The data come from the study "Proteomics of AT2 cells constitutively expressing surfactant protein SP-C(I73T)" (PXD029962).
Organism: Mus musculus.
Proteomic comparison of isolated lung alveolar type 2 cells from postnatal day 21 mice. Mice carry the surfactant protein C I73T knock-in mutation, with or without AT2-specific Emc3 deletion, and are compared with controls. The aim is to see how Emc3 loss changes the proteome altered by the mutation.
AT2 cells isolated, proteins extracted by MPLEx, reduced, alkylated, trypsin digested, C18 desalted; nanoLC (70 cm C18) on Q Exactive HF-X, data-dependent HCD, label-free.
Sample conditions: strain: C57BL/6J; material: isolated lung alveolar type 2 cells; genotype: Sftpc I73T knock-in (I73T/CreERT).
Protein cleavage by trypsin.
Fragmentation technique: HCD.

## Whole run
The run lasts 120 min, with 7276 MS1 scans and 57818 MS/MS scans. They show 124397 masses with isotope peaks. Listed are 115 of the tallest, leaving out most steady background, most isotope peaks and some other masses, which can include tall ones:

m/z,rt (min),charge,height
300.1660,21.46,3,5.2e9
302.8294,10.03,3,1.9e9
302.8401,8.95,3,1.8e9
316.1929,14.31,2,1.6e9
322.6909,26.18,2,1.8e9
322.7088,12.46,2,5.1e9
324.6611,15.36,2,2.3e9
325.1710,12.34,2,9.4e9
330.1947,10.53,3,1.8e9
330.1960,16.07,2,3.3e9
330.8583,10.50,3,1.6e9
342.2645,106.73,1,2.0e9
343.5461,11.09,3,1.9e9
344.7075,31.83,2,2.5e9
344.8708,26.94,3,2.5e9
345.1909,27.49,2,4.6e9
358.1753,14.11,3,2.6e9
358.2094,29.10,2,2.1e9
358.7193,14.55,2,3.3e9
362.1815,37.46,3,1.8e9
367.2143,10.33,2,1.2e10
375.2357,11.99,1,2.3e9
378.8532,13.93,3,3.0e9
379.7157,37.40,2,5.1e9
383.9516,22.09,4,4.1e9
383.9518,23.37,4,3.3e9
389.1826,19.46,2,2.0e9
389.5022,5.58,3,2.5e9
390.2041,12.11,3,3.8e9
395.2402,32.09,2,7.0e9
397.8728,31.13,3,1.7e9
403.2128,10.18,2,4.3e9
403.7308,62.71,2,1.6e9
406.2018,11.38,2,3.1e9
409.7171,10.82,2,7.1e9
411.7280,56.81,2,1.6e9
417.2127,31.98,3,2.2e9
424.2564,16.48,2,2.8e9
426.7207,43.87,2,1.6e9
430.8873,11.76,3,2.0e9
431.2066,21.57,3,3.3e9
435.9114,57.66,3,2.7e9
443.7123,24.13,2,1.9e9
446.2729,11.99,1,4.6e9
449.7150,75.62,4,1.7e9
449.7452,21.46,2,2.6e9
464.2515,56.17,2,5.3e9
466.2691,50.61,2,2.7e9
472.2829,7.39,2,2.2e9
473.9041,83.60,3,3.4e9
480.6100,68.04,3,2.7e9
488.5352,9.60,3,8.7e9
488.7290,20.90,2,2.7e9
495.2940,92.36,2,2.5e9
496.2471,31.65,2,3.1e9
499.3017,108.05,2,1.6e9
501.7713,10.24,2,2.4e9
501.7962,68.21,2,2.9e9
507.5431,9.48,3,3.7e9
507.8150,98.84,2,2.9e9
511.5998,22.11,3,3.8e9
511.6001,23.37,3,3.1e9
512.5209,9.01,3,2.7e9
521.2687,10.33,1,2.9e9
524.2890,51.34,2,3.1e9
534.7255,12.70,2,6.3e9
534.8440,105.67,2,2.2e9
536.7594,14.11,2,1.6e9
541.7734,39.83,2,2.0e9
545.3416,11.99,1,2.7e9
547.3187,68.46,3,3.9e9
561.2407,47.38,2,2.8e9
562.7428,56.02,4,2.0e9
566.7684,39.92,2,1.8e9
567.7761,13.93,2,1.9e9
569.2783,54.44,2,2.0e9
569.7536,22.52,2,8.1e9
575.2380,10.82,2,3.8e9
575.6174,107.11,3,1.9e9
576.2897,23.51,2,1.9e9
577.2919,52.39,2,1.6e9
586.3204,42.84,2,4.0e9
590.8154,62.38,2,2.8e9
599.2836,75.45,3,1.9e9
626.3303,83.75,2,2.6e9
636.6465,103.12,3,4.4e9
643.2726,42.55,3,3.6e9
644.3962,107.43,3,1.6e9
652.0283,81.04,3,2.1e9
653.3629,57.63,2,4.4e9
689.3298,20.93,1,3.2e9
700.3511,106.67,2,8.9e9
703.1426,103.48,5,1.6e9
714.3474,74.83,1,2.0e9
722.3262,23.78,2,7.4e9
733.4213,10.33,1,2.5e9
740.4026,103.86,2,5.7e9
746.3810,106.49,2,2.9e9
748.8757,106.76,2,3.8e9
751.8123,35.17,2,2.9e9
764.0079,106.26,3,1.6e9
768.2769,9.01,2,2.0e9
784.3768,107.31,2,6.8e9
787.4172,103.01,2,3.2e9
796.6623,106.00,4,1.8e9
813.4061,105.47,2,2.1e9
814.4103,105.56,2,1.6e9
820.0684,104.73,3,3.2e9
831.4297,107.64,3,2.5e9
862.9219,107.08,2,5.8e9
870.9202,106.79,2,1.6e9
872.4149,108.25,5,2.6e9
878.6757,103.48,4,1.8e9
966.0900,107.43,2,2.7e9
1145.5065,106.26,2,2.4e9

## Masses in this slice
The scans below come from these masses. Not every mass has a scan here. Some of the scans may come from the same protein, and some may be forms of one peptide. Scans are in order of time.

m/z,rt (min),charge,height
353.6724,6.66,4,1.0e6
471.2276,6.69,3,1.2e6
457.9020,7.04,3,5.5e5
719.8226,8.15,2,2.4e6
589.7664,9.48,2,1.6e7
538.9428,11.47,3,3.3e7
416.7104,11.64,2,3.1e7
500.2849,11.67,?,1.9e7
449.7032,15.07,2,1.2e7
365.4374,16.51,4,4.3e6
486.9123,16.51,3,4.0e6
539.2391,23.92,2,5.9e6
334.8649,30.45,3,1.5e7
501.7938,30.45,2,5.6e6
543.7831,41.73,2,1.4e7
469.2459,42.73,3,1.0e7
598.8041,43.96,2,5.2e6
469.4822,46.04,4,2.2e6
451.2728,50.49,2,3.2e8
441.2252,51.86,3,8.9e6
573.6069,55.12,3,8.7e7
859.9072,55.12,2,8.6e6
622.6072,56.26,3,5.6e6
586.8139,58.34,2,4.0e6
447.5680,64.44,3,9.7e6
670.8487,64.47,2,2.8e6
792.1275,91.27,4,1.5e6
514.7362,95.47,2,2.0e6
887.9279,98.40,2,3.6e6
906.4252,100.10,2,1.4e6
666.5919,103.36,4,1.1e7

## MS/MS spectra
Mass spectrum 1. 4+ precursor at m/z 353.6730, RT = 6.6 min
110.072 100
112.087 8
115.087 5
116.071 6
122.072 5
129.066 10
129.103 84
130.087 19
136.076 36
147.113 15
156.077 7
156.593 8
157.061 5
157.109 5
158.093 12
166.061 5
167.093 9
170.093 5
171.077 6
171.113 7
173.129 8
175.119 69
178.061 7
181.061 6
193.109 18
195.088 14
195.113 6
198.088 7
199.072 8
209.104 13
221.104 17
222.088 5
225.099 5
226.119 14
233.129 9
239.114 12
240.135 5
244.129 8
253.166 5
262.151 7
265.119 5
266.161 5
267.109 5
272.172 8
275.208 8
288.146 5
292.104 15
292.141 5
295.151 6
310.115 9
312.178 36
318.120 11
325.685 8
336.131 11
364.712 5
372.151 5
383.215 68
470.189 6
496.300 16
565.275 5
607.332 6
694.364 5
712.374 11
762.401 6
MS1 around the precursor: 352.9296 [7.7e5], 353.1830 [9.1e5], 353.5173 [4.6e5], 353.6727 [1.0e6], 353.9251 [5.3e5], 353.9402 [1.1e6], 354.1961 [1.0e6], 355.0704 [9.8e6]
Top hit: QSSSPYEDKDKK
ID confidence: very likely
Annotated peaks: 129.103 y1-H2O, 130.087 y1-NH3, 136.076 immonium Y, 147.113 y1, 198.088 b2-H2O, 199.072 b2-NH3, 275.208 y2, 372.151 b4-H2O, 470.189 b5-NH3, 762.401 y6

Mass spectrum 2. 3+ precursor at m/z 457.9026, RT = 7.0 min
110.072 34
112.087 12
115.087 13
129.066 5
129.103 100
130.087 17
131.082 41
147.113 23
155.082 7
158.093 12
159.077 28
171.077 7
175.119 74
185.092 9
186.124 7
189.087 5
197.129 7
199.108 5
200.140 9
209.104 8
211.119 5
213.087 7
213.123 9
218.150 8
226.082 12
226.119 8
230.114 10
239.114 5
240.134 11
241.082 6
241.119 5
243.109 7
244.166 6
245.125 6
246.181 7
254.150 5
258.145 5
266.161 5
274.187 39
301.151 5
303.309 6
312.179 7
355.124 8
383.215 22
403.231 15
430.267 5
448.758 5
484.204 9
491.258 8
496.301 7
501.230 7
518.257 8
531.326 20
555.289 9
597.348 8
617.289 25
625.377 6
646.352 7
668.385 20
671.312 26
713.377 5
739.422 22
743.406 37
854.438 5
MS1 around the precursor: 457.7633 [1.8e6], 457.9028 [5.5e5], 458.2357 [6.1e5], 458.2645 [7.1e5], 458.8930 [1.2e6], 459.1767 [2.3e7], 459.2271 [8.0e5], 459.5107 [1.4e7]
Top hit: KEENQPDKEVR
ID confidence: near certain
Annotated peaks: 112.087 immonium R-NH3, 158.093 y1-NH3, 175.119 y1, 185.092 b3-H2O++, 240.134 b2-H2O, 241.119 b2-NH3, 258.145 b2, 274.187 y2, 403.231 y3, 484.204 b4-NH3, 501.230 b4, 531.326 y4, 646.352 y5, 743.406 y6, 854.438 y7-NH3

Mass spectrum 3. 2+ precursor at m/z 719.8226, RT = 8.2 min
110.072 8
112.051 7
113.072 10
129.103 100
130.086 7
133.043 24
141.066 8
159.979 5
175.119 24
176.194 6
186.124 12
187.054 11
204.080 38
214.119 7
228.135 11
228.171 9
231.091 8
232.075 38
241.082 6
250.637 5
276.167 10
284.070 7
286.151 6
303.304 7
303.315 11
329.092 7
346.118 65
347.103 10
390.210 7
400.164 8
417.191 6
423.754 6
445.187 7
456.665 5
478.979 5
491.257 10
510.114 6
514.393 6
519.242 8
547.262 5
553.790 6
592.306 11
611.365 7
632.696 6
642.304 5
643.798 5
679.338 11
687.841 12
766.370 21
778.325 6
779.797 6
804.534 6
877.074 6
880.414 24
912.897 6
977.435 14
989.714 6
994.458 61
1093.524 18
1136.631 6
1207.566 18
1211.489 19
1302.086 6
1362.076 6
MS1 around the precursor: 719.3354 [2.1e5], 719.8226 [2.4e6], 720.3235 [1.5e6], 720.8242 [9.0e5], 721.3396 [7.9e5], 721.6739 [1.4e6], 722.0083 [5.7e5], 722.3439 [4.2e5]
Top hit: C(cam)ANVNNSSTTSQR
ID confidence: near certain
Annotated peaks: 133.043 a1, 175.119 y1, 186.124 NV-CO internal, 204.080 a2, 214.119 NV internal, 232.075 b2, 286.151 y2-NH3, 329.092 b3-NH3, 346.118 b3, 390.210 y3, 417.191 a4, 445.187 b4, 491.257 y4, 547.262 y10++, 592.306 y5, 679.338 y6, 766.370 y7, 880.414 y8, 977.435 y9-NH3, 994.458 y9, 1093.524 y10, 1207.566 y11

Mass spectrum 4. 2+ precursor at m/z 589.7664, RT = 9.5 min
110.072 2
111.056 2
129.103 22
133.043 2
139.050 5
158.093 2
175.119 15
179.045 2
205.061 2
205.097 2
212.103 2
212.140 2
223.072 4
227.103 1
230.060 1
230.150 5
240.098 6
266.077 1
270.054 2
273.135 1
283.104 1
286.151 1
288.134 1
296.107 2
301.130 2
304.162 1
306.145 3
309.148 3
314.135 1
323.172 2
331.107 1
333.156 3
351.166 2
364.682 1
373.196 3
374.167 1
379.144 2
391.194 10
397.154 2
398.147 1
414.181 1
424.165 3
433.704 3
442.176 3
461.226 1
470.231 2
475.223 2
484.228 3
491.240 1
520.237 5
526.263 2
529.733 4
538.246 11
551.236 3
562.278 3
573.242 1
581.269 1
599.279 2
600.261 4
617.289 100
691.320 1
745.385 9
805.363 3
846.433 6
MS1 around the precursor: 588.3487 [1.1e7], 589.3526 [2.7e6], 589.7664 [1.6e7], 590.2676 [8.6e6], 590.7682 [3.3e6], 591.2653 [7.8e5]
Top hit: ASSQNEAC(cam)GVR
ID confidence: very likely
Annotated peaks: 133.043 immonium C(cam), 158.093 y1-NH3, 175.119 y1, 374.167 b4, 491.240 y4, 562.278 y5, 691.320 y6, 805.363 y7

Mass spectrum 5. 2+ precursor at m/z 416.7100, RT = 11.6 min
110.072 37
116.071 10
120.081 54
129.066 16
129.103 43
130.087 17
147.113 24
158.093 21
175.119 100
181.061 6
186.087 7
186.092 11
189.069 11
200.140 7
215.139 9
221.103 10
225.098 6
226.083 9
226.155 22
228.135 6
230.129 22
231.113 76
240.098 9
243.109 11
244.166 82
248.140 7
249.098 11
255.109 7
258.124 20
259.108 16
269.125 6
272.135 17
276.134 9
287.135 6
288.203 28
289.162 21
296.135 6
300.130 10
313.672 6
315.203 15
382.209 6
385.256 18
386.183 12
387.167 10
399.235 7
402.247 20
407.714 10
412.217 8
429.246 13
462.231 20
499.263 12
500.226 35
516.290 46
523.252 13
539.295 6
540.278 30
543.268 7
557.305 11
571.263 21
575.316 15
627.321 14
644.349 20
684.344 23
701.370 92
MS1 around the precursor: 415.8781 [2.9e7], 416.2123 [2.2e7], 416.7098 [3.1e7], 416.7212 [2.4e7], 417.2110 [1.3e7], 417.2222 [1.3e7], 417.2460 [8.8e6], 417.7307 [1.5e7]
Top hit: MGQNLNR
ID confidence: near certain
Annotated peaks: 158.093 y1-NH3, 175.119 y1, 189.069 b2, 272.135 y2-NH3, 289.162 y2, 300.130 GQN internal, 402.247 y3, 499.263 y4-NH3, 516.290 y4, 627.321 y5-NH3, 644.349 y5, 684.344 y6-NH3, 701.370 y6

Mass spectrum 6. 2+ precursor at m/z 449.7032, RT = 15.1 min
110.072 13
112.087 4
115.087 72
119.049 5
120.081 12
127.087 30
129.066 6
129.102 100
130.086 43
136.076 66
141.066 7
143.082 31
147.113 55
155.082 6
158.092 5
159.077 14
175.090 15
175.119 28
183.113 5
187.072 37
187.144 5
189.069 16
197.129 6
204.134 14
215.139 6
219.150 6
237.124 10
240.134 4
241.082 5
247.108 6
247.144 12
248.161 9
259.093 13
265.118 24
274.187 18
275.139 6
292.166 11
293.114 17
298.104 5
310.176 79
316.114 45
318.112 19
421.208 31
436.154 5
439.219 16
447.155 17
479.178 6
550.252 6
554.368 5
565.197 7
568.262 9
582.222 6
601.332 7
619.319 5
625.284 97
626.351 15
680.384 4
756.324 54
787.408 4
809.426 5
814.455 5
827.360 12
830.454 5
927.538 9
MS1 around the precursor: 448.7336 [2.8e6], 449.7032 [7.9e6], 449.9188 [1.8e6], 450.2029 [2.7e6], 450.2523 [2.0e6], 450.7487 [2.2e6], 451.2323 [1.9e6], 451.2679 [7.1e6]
Top hit: AAMGEEYK
ID confidence: near certain
Annotated peaks: 115.087 a2, 129.102 y1-H2O, 130.086 y1-NH3, 136.076 immonium Y, 143.082 b2, 147.113 y1, 159.077 GE-CO internal, 187.072 GE internal, 189.069 MG internal, 241.082 EE-H2O internal, 259.093 EE internal, 265.118 EY-CO internal, 292.166 y2-H2O, 293.114 EY internal, 298.104 GEE-H2O internal, 310.176 y2, 316.114 GEE internal, 318.112 MGE internal, 421.208 y3-H2O, 439.219 y3, 447.155 MGEE internal, 479.178 GEEY internal, 550.252 y4-H2O, 568.262 y4, 625.284 y5, 756.324 y6, 827.360 y7

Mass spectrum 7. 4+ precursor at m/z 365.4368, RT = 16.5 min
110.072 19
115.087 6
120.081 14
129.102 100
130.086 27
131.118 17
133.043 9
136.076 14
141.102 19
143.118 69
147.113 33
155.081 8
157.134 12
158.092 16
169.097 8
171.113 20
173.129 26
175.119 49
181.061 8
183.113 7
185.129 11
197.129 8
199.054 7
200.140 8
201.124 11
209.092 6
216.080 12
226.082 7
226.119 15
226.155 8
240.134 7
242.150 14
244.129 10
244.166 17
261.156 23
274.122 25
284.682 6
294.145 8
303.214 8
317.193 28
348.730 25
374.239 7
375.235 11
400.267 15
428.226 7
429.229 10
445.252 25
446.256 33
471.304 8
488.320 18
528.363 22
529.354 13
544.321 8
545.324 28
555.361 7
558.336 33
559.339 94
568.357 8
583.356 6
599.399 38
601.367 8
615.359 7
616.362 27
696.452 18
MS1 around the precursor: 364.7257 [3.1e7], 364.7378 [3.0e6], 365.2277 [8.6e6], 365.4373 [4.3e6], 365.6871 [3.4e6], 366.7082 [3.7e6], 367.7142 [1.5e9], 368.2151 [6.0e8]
Top hit: IC(cam)MNEDPAKRPK
ID confidence: near certain
Annotated peaks: 129.102 y1-H2O, 130.086 y1-NH3, 133.043 immonium C(cam), 147.113 y1, 226.155 y2-H2O, 244.166 y2, 274.122 b2, 348.730 y6++, 400.267 y3, 528.363 y4, 599.399 y5, 696.452 y6

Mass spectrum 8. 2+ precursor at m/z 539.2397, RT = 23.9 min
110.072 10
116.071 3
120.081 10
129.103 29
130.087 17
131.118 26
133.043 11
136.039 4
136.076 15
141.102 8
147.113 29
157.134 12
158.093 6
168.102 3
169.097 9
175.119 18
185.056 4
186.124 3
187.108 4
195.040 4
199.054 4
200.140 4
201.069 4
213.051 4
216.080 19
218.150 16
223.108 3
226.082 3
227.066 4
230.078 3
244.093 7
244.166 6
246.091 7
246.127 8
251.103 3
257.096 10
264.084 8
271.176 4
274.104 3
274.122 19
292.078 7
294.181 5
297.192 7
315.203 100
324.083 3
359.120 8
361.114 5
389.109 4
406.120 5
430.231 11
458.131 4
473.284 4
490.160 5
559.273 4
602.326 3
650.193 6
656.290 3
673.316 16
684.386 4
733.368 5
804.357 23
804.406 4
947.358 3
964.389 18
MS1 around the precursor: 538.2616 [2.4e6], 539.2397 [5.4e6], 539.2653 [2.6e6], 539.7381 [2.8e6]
Compared with scan 7, the neutral mass is about 381.25 Da lighter. Shared peaks include that scan's b2 and y1. Moved by the same mass: scan 7's y5 to 218.150 (y2 here), y6 to 315.203 (y3 here).
Top hit: IC(cam)MNEDPAK
ID confidence: near certain
Annotated peaks: 129.103 y1-H2O, 130.087 y1-NH3, 133.043 immonium C(cam), 141.102 PA-CO internal, 147.113 y1, 169.097 PA internal, 200.140 y2-H2O, 218.150 y2, 226.082 NE-H2O internal, 244.093 NE internal, 246.091 MN internal, 246.127 a2, 264.084 C(cam)M-CO internal, 274.122 b2, 292.078 C(cam)M internal, 297.192 y3-H2O, 315.203 y3, 359.120 NED internal, 406.120 C(cam)MN internal, 430.231 y4, 490.160 MNED internal, 559.273 y5, 656.290 y6-NH3, 673.316 y6, 804.357 y7, 947.358 y8-NH3, 964.389 y8

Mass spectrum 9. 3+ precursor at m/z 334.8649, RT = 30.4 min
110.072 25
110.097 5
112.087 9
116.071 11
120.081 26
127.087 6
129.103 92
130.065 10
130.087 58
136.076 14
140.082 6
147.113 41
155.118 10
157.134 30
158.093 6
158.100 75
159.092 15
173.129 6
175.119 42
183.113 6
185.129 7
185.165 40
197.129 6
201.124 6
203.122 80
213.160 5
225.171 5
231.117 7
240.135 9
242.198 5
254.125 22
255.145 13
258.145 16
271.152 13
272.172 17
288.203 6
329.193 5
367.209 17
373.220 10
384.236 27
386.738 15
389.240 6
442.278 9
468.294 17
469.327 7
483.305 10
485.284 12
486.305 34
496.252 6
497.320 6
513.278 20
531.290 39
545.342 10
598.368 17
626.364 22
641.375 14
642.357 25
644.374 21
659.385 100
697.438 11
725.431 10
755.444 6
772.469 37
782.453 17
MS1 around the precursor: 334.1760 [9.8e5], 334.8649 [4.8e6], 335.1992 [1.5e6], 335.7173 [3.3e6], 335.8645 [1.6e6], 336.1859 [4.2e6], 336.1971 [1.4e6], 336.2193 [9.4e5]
Top hit: MVINRLEK
ID confidence: near certain
Annotated peaks: 112.087 immonium R-NH3, 129.103 y1-H2O, 130.087 y1-NH3, 147.113 y1, 203.122 a2, 231.117 b2, 258.145 y2-H2O, 384.236 INR internal, 386.738 y6++, 389.240 y3, 483.305 VINR internal, 497.320 INRL internal, 513.278 NRLE internal, 545.342 y4, 641.375 y5-H2O, 642.357 y5-NH3, 659.385 y5, 755.444 y6-NH3, 772.469 y6

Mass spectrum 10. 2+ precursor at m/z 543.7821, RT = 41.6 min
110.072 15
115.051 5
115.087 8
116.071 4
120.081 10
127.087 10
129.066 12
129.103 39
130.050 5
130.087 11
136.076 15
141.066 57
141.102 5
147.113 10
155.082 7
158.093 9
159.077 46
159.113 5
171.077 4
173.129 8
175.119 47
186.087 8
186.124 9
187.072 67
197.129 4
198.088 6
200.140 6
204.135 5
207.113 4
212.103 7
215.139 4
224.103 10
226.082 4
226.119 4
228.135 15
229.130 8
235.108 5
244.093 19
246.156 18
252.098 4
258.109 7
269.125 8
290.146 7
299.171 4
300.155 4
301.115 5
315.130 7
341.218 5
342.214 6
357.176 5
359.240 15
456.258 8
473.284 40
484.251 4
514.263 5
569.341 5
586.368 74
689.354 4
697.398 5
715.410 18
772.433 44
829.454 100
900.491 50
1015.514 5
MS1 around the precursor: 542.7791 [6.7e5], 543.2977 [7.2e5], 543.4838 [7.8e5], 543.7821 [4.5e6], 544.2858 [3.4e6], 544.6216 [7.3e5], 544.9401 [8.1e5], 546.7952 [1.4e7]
Top hit: ADAGGELNLAR
ID confidence: near certain
Annotated peaks: 115.051 GG internal, 129.066 AG internal, 158.093 y1-NH3, 159.077 a2, 175.119 y1, 186.087 AGG internal, 187.072 b2, 200.140 LN-CO internal, 228.135 LN internal, 229.130 y2-NH3, 244.093 DAG internal, 246.156 y2, 258.109 b3, 299.171 NLA internal, 300.155 GEL internal, 301.115 DAGG internal, 315.130 b4, 341.218 LNL internal, 342.214 y3-NH3, 357.176 ELN internal, 359.240 y3, 456.258 y4-NH3, 473.284 y4, 569.341 y5-NH3, 586.368 y5, 697.398 y6-H2O, 715.410 y6, 772.433 y7, 829.454 y8, 900.491 y9, 1015.514 y10

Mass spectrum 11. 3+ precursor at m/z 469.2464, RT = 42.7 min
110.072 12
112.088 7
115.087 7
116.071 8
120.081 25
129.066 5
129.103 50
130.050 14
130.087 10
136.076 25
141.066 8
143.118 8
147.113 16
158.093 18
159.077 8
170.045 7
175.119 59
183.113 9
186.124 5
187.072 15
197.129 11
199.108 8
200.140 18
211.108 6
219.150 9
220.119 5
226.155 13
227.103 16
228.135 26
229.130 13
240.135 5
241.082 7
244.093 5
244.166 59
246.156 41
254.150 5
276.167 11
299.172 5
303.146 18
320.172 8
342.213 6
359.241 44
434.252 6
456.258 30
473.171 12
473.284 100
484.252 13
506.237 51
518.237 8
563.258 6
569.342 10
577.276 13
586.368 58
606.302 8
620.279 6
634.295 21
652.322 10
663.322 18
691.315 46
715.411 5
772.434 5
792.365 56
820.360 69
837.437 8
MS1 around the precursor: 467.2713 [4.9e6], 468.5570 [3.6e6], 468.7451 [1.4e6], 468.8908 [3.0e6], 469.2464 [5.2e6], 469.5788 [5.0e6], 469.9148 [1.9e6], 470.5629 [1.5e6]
Against scan 10, this peptide measures about 319.17 Da heavier. Recurring here: that scan's y1, y2, y3, y4, y5, y6 and y7. Shifted by that mass: that scan's b2 to 506.237 (b4 here), b3 to 577.276 (b5 here), b4 to 634.295 (b6 here).
Top hit: YRADAGGELNLAR
ID confidence: near certain
Annotated peaks: 112.088 immonium R-NH3, 129.066 AG internal, 136.076 immonium Y, 158.093 y1-NH3, 159.077 AD-CO internal, 175.119 y1, 187.072 AD internal, 200.140 LN-CO internal, 228.135 LN internal, 229.130 y2-NH3, 244.093 DAG internal, 246.156 y2, 299.172 NLA internal, 303.146 b2-NH3, 320.172 b2, 342.213 y3-NH3, 359.241 y3, 456.258 y4-NH3, 473.284 y4, 506.237 b4, 569.342 y5-NH3, 577.276 b5, 586.368 y5, 606.302 a6, 634.295 b6, 663.322 a7, 691.315 b7, 715.411 y6, 772.434 y7, 792.365 a8, 820.360 b8

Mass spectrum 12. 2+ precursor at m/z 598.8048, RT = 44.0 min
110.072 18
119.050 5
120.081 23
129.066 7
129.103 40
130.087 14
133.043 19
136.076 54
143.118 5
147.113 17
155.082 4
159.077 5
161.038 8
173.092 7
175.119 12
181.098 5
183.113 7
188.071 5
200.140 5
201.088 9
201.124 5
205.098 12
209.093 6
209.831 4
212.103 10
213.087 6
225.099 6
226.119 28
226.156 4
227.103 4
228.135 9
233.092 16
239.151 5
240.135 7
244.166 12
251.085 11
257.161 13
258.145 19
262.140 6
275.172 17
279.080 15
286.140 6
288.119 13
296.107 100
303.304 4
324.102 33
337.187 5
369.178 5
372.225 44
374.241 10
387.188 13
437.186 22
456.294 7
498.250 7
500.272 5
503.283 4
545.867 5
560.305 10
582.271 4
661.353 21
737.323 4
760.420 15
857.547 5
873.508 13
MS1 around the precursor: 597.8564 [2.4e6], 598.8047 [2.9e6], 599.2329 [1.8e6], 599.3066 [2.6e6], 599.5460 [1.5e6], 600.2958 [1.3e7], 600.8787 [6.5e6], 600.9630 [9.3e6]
Top hit: C(cam)YLVTGEVQK
ID confidence: near certain
Annotated peaks: 129.103 y1-H2O, 130.087 y1-NH3, 133.043 a1, 136.076 immonium Y, 147.113 y1, 159.077 TG internal, 183.113 VT-H2O internal, 200.140 VQ-CO internal, 201.124 VT internal, 228.135 VQ internal, 257.161 y2-H2O, 258.145 y2-NH3, 275.172 y2, 286.140 GEV internal, 288.119 TGE internal, 296.107 a2, 324.102 b2, 374.241 y3, 387.188 VTGE internal, 437.186 b3, 503.283 y4, 560.305 y5, 661.353 y6, 760.420 y7, 873.508 y8

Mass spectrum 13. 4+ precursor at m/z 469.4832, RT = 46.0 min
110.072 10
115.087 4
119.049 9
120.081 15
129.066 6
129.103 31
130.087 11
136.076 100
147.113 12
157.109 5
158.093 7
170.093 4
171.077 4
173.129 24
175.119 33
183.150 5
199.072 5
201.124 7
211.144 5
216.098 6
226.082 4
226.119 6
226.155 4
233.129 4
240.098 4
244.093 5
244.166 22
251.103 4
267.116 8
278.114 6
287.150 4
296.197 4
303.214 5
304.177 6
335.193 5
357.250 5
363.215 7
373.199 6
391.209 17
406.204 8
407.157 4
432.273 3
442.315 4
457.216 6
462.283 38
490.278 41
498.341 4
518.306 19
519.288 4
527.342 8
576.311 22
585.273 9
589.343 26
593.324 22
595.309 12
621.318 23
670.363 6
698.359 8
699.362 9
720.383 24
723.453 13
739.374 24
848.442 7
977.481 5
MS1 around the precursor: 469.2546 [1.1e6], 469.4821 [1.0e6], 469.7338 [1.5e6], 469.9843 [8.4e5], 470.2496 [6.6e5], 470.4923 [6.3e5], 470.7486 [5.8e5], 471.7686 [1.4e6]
Top hit: RFSVMYNEQMASQKR
ID confidence: near certain
Annotated peaks: 120.081 immonium F, 136.076 immonium Y, 157.109 y1-H2O, 158.093 y1-NH3, 175.119 y1, 216.098 SQ internal, 226.082 NE-H2O internal, 244.093 NE internal, 278.114 YN internal, 287.150 b2-NH3, 303.214 y2, 304.177 b2, 363.215 a3, 373.199 b3-H2O, 391.209 b3, 407.157 YNE internal, 462.283 a4, 490.278 b4, 518.306 y4, 589.343 y5, 593.324 a5, 621.318 b5, 720.383 y6, 848.442 y7, 977.481 y8

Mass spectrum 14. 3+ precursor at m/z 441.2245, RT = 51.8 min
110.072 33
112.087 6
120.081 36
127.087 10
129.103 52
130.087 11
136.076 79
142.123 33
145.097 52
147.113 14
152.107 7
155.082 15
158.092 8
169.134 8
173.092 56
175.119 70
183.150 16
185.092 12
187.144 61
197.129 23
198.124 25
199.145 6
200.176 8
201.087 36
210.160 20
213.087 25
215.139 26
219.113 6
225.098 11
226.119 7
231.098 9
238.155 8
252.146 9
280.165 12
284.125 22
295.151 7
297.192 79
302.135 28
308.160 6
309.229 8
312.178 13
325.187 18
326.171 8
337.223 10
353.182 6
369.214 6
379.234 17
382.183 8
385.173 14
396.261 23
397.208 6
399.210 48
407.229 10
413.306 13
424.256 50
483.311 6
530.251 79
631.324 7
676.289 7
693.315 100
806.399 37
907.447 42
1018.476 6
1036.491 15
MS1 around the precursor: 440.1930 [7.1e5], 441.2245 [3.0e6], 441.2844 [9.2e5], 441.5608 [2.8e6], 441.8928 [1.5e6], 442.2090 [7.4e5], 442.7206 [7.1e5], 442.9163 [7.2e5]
Top hit: ITAETLYMSHR
ID confidence: near certain
Annotated peaks: 110.072 immonium H, 112.087 immonium R-NH3, 136.076 immonium Y, 145.097 TA-CO internal, 155.082 TA-H2O internal, 158.092 y1-NH3, 173.092 TA internal, 175.119 y1, 187.144 a2, 197.129 b2-H2O, 201.087 AE internal, 213.087 ET-H2O internal, 215.139 b2, 225.098 SH internal, 231.098 ET internal, 284.125 TAE-H2O internal, 295.151 y2-NH3, 302.135 TAE internal, 312.178 y2, 382.183 y3-NH3, 397.208 b4-H2O, 399.210 y3, 530.251 y4, 676.289 y5-NH3, 693.315 y5, 806.399 y6, 907.447 y7, 1018.476 y8-H2O, 1036.491 y8

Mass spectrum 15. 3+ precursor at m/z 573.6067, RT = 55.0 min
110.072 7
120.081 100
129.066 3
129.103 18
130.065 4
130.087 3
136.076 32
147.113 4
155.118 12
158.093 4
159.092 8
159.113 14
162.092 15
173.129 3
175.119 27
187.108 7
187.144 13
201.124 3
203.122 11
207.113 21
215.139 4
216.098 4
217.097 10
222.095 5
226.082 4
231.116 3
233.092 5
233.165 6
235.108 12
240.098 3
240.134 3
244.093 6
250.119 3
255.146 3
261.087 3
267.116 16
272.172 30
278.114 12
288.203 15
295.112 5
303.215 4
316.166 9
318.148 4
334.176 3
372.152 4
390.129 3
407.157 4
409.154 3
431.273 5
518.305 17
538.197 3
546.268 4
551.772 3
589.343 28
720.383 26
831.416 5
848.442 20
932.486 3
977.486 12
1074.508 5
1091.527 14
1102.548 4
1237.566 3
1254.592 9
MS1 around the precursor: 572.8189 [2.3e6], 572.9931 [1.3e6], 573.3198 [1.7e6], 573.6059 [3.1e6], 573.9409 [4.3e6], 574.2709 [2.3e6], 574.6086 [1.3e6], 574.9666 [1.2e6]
Against scan 13, the neutral mass is about 156.11 Da lighter. Recurring here: scan 13's y1, y2, y4, y5, y6, y7 and y8. Moved by the same mass: that scan's b3 to 235.108 (b2 here), b4 to 334.176 (b3 here).
Top hit: FSVMYNEQMASQKR
ID confidence: near certain
Annotated peaks: 120.081 immonium F, 136.076 immonium Y, 158.093 y1-NH3, 159.113 SV-CO internal, 175.119 y1, 187.108 SV internal, 203.122 VM-CO internal, 207.113 a2, 216.098 SQ internal, 217.097 b2-H2O, 226.082 NE-H2O internal, 231.116 VM internal, 235.108 b2, 244.093 NE internal, 250.119 YN-CO internal, 267.116 MY-CO internal, 278.114 YN internal, 295.112 MY internal, 303.215 y2, 316.166 b3-H2O, 318.148 SVM internal, 334.176 b3, 372.152 NEQ internal, 407.157 YNE internal, 409.154 MYN internal, 431.273 y3, 518.305 y4, 538.197 MYNE internal, 546.268 y9++, 589.343 y5, 720.383 y6, 831.416 y7-NH3, 848.442 y7, 977.486 y8, 1074.508 y9-NH3, 1091.527 y9, 1237.566 y10-NH3, 1254.592 y10

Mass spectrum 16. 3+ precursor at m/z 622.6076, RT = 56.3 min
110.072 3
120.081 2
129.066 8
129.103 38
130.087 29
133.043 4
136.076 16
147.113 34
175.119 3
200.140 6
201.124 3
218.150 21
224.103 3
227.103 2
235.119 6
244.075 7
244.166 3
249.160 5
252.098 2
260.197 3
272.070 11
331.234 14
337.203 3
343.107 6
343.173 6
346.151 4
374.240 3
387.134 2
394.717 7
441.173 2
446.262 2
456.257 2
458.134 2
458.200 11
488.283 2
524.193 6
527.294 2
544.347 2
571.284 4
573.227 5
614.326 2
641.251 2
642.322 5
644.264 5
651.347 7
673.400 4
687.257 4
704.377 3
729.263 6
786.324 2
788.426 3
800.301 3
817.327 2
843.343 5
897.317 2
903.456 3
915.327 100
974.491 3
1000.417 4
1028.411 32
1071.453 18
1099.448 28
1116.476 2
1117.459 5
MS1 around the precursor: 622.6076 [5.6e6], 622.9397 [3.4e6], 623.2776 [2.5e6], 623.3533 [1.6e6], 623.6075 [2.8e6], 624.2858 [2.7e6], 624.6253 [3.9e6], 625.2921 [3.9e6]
Top hit: HPEC(cam)YVC(cam)TDC(cam)GINLK
ID confidence: near certain
Annotated peaks: 110.072 immonium H, 129.103 y1-H2O, 130.087 y1-NH3, 133.043 immonium C(cam), 136.076 immonium Y, 147.113 y1, 235.119 b2, 244.166 y4++, 260.197 y2, 346.151 b3-H2O, 374.240 y3, 387.134 PEC(cam) internal, 524.193 b4, 544.347 y5, 687.257 b5, 704.377 y6, 786.324 b6

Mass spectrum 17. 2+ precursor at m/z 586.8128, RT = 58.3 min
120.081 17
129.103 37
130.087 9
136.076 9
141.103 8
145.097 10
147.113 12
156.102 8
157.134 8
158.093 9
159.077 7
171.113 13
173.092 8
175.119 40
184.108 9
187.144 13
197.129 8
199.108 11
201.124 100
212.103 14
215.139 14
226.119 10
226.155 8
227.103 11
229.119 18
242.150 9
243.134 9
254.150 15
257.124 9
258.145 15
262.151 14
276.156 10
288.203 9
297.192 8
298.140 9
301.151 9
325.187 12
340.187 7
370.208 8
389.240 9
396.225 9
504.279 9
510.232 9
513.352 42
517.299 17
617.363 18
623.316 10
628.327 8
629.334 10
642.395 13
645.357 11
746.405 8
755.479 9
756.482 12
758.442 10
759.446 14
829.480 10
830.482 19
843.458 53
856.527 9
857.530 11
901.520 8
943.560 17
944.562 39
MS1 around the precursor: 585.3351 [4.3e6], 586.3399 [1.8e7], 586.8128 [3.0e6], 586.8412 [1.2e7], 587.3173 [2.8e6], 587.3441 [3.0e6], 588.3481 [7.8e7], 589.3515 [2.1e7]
Top hit: ITDPEILESR
ID confidence: near certain
Annotated peaks: 158.093 y1-NH3, 175.119 y1, 187.144 a2, 197.129 b2-H2O, 215.139 b2, 262.151 y2, 504.279 y4, 617.363 y5, 746.405 y6, 843.458 y7
Likely co-fragmented peptide: DISTLEPLKR [z=2] - 229.119 b2, 513.352 y4, 642.395 y5, 755.479 y6, 856.527 y7, 943.560 y8

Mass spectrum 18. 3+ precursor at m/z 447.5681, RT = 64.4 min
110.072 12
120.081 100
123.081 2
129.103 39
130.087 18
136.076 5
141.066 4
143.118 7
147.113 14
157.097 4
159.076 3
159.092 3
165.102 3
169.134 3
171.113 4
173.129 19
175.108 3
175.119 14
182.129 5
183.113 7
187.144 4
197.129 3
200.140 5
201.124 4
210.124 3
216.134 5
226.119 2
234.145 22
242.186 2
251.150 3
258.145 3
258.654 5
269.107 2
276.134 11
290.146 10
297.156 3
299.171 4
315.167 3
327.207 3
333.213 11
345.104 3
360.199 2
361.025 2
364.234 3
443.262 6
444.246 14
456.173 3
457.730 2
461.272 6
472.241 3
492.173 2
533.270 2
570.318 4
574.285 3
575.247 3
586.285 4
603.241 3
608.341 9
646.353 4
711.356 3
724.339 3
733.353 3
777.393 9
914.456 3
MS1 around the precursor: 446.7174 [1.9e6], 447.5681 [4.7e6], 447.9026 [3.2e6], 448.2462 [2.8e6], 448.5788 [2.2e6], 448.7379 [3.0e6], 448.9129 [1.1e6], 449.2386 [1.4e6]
Top hit: LKDDNFFQVSK
ID confidence: near certain
Annotated peaks: 120.081 immonium F, 129.103 y1-H2O, 130.087 y1-NH3, 147.113 y1, 216.134 y2-H2O, 234.145 y2, 242.186 b2, 276.134 FQ internal, 297.156 QVS-H2O internal, 315.167 QVS internal, 333.213 y3, 345.104 DDN internal, 443.262 y4-H2O, 444.246 y4-NH3, 461.272 y4, 472.241 b4, 492.173 DDNF internal, 586.285 b5, 608.341 y5, 733.353 b6

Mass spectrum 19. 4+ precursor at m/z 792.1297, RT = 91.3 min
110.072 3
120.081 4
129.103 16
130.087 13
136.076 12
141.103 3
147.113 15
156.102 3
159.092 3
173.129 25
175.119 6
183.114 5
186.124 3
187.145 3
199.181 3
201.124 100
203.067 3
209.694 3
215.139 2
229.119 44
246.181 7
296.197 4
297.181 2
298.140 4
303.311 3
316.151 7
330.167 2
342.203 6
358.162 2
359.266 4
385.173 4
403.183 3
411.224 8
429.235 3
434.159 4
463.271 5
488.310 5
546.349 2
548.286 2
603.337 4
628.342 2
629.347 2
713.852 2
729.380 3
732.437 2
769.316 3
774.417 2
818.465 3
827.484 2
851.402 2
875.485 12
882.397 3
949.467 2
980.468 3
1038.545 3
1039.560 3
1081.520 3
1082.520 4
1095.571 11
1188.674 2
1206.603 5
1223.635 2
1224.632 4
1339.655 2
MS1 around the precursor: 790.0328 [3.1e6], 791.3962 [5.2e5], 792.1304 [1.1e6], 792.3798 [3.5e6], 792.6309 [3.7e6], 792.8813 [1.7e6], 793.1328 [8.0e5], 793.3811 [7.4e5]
Top hit: DLISLDSIDNHSSTGGQSDQGYGSKDELVK
ID confidence: very likely
Annotated peaks: 110.072 immonium H, 129.103 y1-H2O, 130.087 y1-NH3, 136.076 immonium Y, 147.113 y1, 201.124 a2, 203.067 DS internal, 229.119 b2, 246.181 y2, 298.140 SLD-H2O internal, 316.151 SLD internal, 342.203 b3, 358.162 DEL internal, 359.266 y3, 403.183 SLDS internal, 411.224 b4-H2O, 429.235 b4, 488.310 y4, 548.286 y10++, 603.337 y5, 818.465 y7, 875.485 y8, 1038.545 y9, 1095.571 y10, 1206.603 y11-NH3, 1223.635 y11

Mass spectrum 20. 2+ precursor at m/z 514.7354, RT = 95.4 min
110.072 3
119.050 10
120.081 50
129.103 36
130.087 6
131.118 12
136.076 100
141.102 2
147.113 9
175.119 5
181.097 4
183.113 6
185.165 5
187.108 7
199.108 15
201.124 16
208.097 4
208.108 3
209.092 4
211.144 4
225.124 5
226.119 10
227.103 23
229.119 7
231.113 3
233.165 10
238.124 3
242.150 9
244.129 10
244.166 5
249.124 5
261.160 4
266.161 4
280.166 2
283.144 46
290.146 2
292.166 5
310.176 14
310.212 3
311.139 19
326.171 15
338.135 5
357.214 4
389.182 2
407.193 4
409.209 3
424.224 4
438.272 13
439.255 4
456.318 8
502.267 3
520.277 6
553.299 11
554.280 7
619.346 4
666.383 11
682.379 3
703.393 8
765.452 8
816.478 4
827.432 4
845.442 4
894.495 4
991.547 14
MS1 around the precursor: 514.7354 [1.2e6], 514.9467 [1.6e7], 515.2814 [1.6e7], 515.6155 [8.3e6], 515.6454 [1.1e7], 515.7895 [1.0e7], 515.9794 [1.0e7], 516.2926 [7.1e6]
Top hit: no peptide assigned

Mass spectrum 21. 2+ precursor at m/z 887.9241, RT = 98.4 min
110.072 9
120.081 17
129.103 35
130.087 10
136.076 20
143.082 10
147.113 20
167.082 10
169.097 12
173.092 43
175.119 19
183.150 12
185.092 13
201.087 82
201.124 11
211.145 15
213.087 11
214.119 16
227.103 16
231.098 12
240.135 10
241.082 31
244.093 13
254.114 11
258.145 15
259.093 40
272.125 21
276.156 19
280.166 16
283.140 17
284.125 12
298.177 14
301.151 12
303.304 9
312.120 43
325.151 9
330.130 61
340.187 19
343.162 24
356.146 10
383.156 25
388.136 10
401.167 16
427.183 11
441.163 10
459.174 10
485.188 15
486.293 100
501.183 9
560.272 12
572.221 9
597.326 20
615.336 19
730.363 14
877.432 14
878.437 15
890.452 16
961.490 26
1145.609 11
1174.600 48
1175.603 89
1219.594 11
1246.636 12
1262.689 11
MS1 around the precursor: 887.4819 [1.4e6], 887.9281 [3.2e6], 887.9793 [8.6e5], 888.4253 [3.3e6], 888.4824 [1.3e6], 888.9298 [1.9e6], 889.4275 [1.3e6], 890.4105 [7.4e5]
Top hit: AEEEAAPSIFDEPLEK
ID confidence: near certain
Annotated peaks: 120.081 immonium F, 129.103 y1-H2O, 130.087 y1-NH3, 143.082 AA internal, 147.113 y1, 167.082 PS-H2O internal, 169.097 AP internal, 173.092 a2, 183.150 PL-CO internal, 185.092 PS internal, 201.087 b2, 201.124 SI internal, 211.145 PL internal, 227.103 EP internal, 231.098 EE-CO internal, 240.135 AAP internal, 241.082 EE-H2O internal, 254.114 EAA-H2O internal, 258.145 y2-H2O, 259.093 EE internal, 272.125 EAA internal, 276.156 y2, 280.166 PSI-H2O internal, 298.177 PSI internal, 312.120 b3-H2O, 330.130 b3, 340.187 EPL internal, 388.136 EEE internal, 401.167 EEAA internal, 441.163 b4-H2O, 459.174 b4, 486.293 y4, 560.272 PSIFD internal, 597.326 y5-H2O, 615.336 y5, 730.363 y6, 877.432 y7, 878.437 y7 M+1, 1174.600 y10

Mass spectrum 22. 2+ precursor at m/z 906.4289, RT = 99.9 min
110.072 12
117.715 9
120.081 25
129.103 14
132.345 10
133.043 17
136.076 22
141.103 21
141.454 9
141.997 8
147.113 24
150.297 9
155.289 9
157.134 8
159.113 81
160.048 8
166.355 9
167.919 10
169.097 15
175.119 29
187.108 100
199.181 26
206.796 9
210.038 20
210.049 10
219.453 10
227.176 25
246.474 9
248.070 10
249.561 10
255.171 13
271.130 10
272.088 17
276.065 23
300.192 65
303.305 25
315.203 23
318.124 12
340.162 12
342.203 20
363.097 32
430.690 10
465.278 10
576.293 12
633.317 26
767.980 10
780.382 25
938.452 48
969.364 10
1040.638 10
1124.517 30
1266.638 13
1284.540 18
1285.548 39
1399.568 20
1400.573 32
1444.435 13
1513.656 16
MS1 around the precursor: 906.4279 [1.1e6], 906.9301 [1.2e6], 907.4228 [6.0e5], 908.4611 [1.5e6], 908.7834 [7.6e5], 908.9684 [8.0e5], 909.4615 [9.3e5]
Top hit: SVLLDC(cam)GEGTFGQLC(cam)R
ID confidence: near certain
Annotated peaks: 120.081 immonium F, 133.043 immonium C(cam), 159.113 a2, 169.097 b2-H2O, 175.119 y1, 187.108 b2, 199.181 LL-CO internal, 227.176 LL internal, 248.070 DC(cam)-CO internal, 276.065 DC(cam) internal, 300.192 b3, 318.124 y2-NH3, 342.203 LLD internal, 576.293 y4, 633.317 y5, 780.382 y6, 938.452 y8, 1124.517 y10, 1284.540 y11, 1399.568 y12, 1400.573 y12 M+1

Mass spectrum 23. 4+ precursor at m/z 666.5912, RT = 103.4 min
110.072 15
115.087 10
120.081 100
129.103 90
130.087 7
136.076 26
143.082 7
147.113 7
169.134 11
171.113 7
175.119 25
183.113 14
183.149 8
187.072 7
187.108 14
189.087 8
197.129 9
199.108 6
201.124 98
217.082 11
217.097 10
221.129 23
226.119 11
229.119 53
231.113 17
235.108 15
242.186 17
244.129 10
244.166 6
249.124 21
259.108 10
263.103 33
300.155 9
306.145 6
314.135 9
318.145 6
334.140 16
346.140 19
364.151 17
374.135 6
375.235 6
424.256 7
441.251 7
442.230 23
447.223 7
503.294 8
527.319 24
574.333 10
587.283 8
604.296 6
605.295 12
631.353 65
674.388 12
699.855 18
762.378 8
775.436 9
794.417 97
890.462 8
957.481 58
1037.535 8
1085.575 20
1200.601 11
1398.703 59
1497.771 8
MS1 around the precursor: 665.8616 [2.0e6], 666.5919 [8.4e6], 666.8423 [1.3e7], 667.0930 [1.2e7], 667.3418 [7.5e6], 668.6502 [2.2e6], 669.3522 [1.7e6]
Top hit: VEFDTFGELKVPTDKYYGAQTVR
ID confidence: near certain
Annotated peaks: 120.081 immonium F, 136.076 immonium Y, 169.134 VP-CO internal, 171.113 PT-CO internal, 175.119 y1, 187.072 GE internal, 189.087 DT-CO internal, 197.129 VP internal, 199.108 PT internal, 201.124 a2, 217.082 DT internal, 221.129 TF-CO internal, 229.119 b2, 231.113 TF-H2O internal, 235.108 FD-CO internal, 242.186 LK internal, 244.129 DK internal, 249.124 TF internal, 263.103 FD internal, 300.155 GEL internal, 306.145 TFG internal, 314.135 PTD internal, 334.140 FGE internal, 346.140 FDT-H2O internal, 364.151 FDT internal, 375.235 y3, 442.230 PTDK internal, 447.223 FGEL internal, 503.294 y4, 574.333 y5, 605.295 PTDKY internal, 631.353 y6, 699.855 y12++, 794.417 y7, 957.481 y8, 1085.575 y9, 1200.601 y10, 1398.703 y12, 1497.771 y13

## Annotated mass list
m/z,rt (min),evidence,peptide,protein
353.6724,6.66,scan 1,QSSSPYEDKDKK,Srrm2
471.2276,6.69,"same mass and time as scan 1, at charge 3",QSSSPYEDKDKK,Srrm2
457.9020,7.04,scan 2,KEENQPDKEVR,Lmod1
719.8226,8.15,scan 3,C(cam)ANVNNSSTTSQR,Dennd4c (or a close relative)
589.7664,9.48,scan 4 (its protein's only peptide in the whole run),ASSQNEAC(cam)GVR,Kank1 (rests on one peptide)
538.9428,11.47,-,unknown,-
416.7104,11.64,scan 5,MGQNLNR,Ilk
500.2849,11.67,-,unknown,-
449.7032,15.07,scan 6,AAMGEEYK,Wars1
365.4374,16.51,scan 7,IC(cam)MNEDPAKRPK,Ilk
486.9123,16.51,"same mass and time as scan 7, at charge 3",IC(cam)MNEDPAKRPK,Ilk
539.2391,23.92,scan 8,IC(cam)MNEDPAK,Ilk
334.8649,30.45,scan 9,MVINRLEK,Cct8
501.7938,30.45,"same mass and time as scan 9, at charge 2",MVINRLEK,Cct8
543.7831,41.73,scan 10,ADAGGELNLAR,Acot2
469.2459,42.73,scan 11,YRADAGGELNLAR,Acot2
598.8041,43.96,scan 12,C(cam)YLVTGEVQK,Nup160
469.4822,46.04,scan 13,RFSVMYNEQMASQKR,Tmt1a
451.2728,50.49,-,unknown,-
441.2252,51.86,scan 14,ITAETLYMSHR,Esyt1
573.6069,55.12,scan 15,FSVMYNEQMASQKR,Tmt1a
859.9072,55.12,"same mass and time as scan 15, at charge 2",FSVMYNEQMASQKR,Tmt1a
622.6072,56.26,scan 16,HPEC(cam)YVC(cam)TDC(cam)GINLK,Pdlim1
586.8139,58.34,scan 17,ITDPEILESR,Oplah
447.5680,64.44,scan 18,LKDDNFFQVSK,Rfk
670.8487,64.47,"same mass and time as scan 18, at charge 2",LKDDNFFQVSK,Rfk
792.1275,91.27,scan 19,DLISLDSIDNHSSTGGQSDQGYGSKDELVK,Dennd4c (or a close relative)
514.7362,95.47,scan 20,unknown,-
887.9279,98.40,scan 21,AEEEAAPSIFDEPLEK,Lmod1
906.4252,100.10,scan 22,SVLLDC(cam)GEGTFGQLC(cam)R,Elac2
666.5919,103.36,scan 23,VEFDTFGELKVPTDKYYGAQTVR,Fh

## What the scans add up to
- Scans 2 and 21: 2 peptides of Leiomodin-1 (Lmod1, Q8BVA4). These scans cover residues 268-278 and 304-319 of its 595 residues.
- Scans 3 and 19: 2 peptides of Isoform 2 of DENN domain-containing protein 4C (Dennd4c, A6H8H2-2). These scans cover residues 126-138 and 946-975 of its 1955 residues. Each could also come from a close relative.
- Scans 5, 7 and 8: 3 peptides of Scaffold protein ILK (Ilk, O55222). These scans cover residues 155-161 and 427-438 of its 452 residues.
- Scans 10 and 11: 2 peptides of Acyl-coenzyme A thioesterase 2, mitochondrial (Acot2, Q9QYR9). These scans cover residues 93-105 of its 453 residues.
- Scans 13 and 15: 2 peptides of Methyltransferase like 7A1 (Tmt1a, Q8C6B0). These scans cover residues 42-56 of its 244 residues.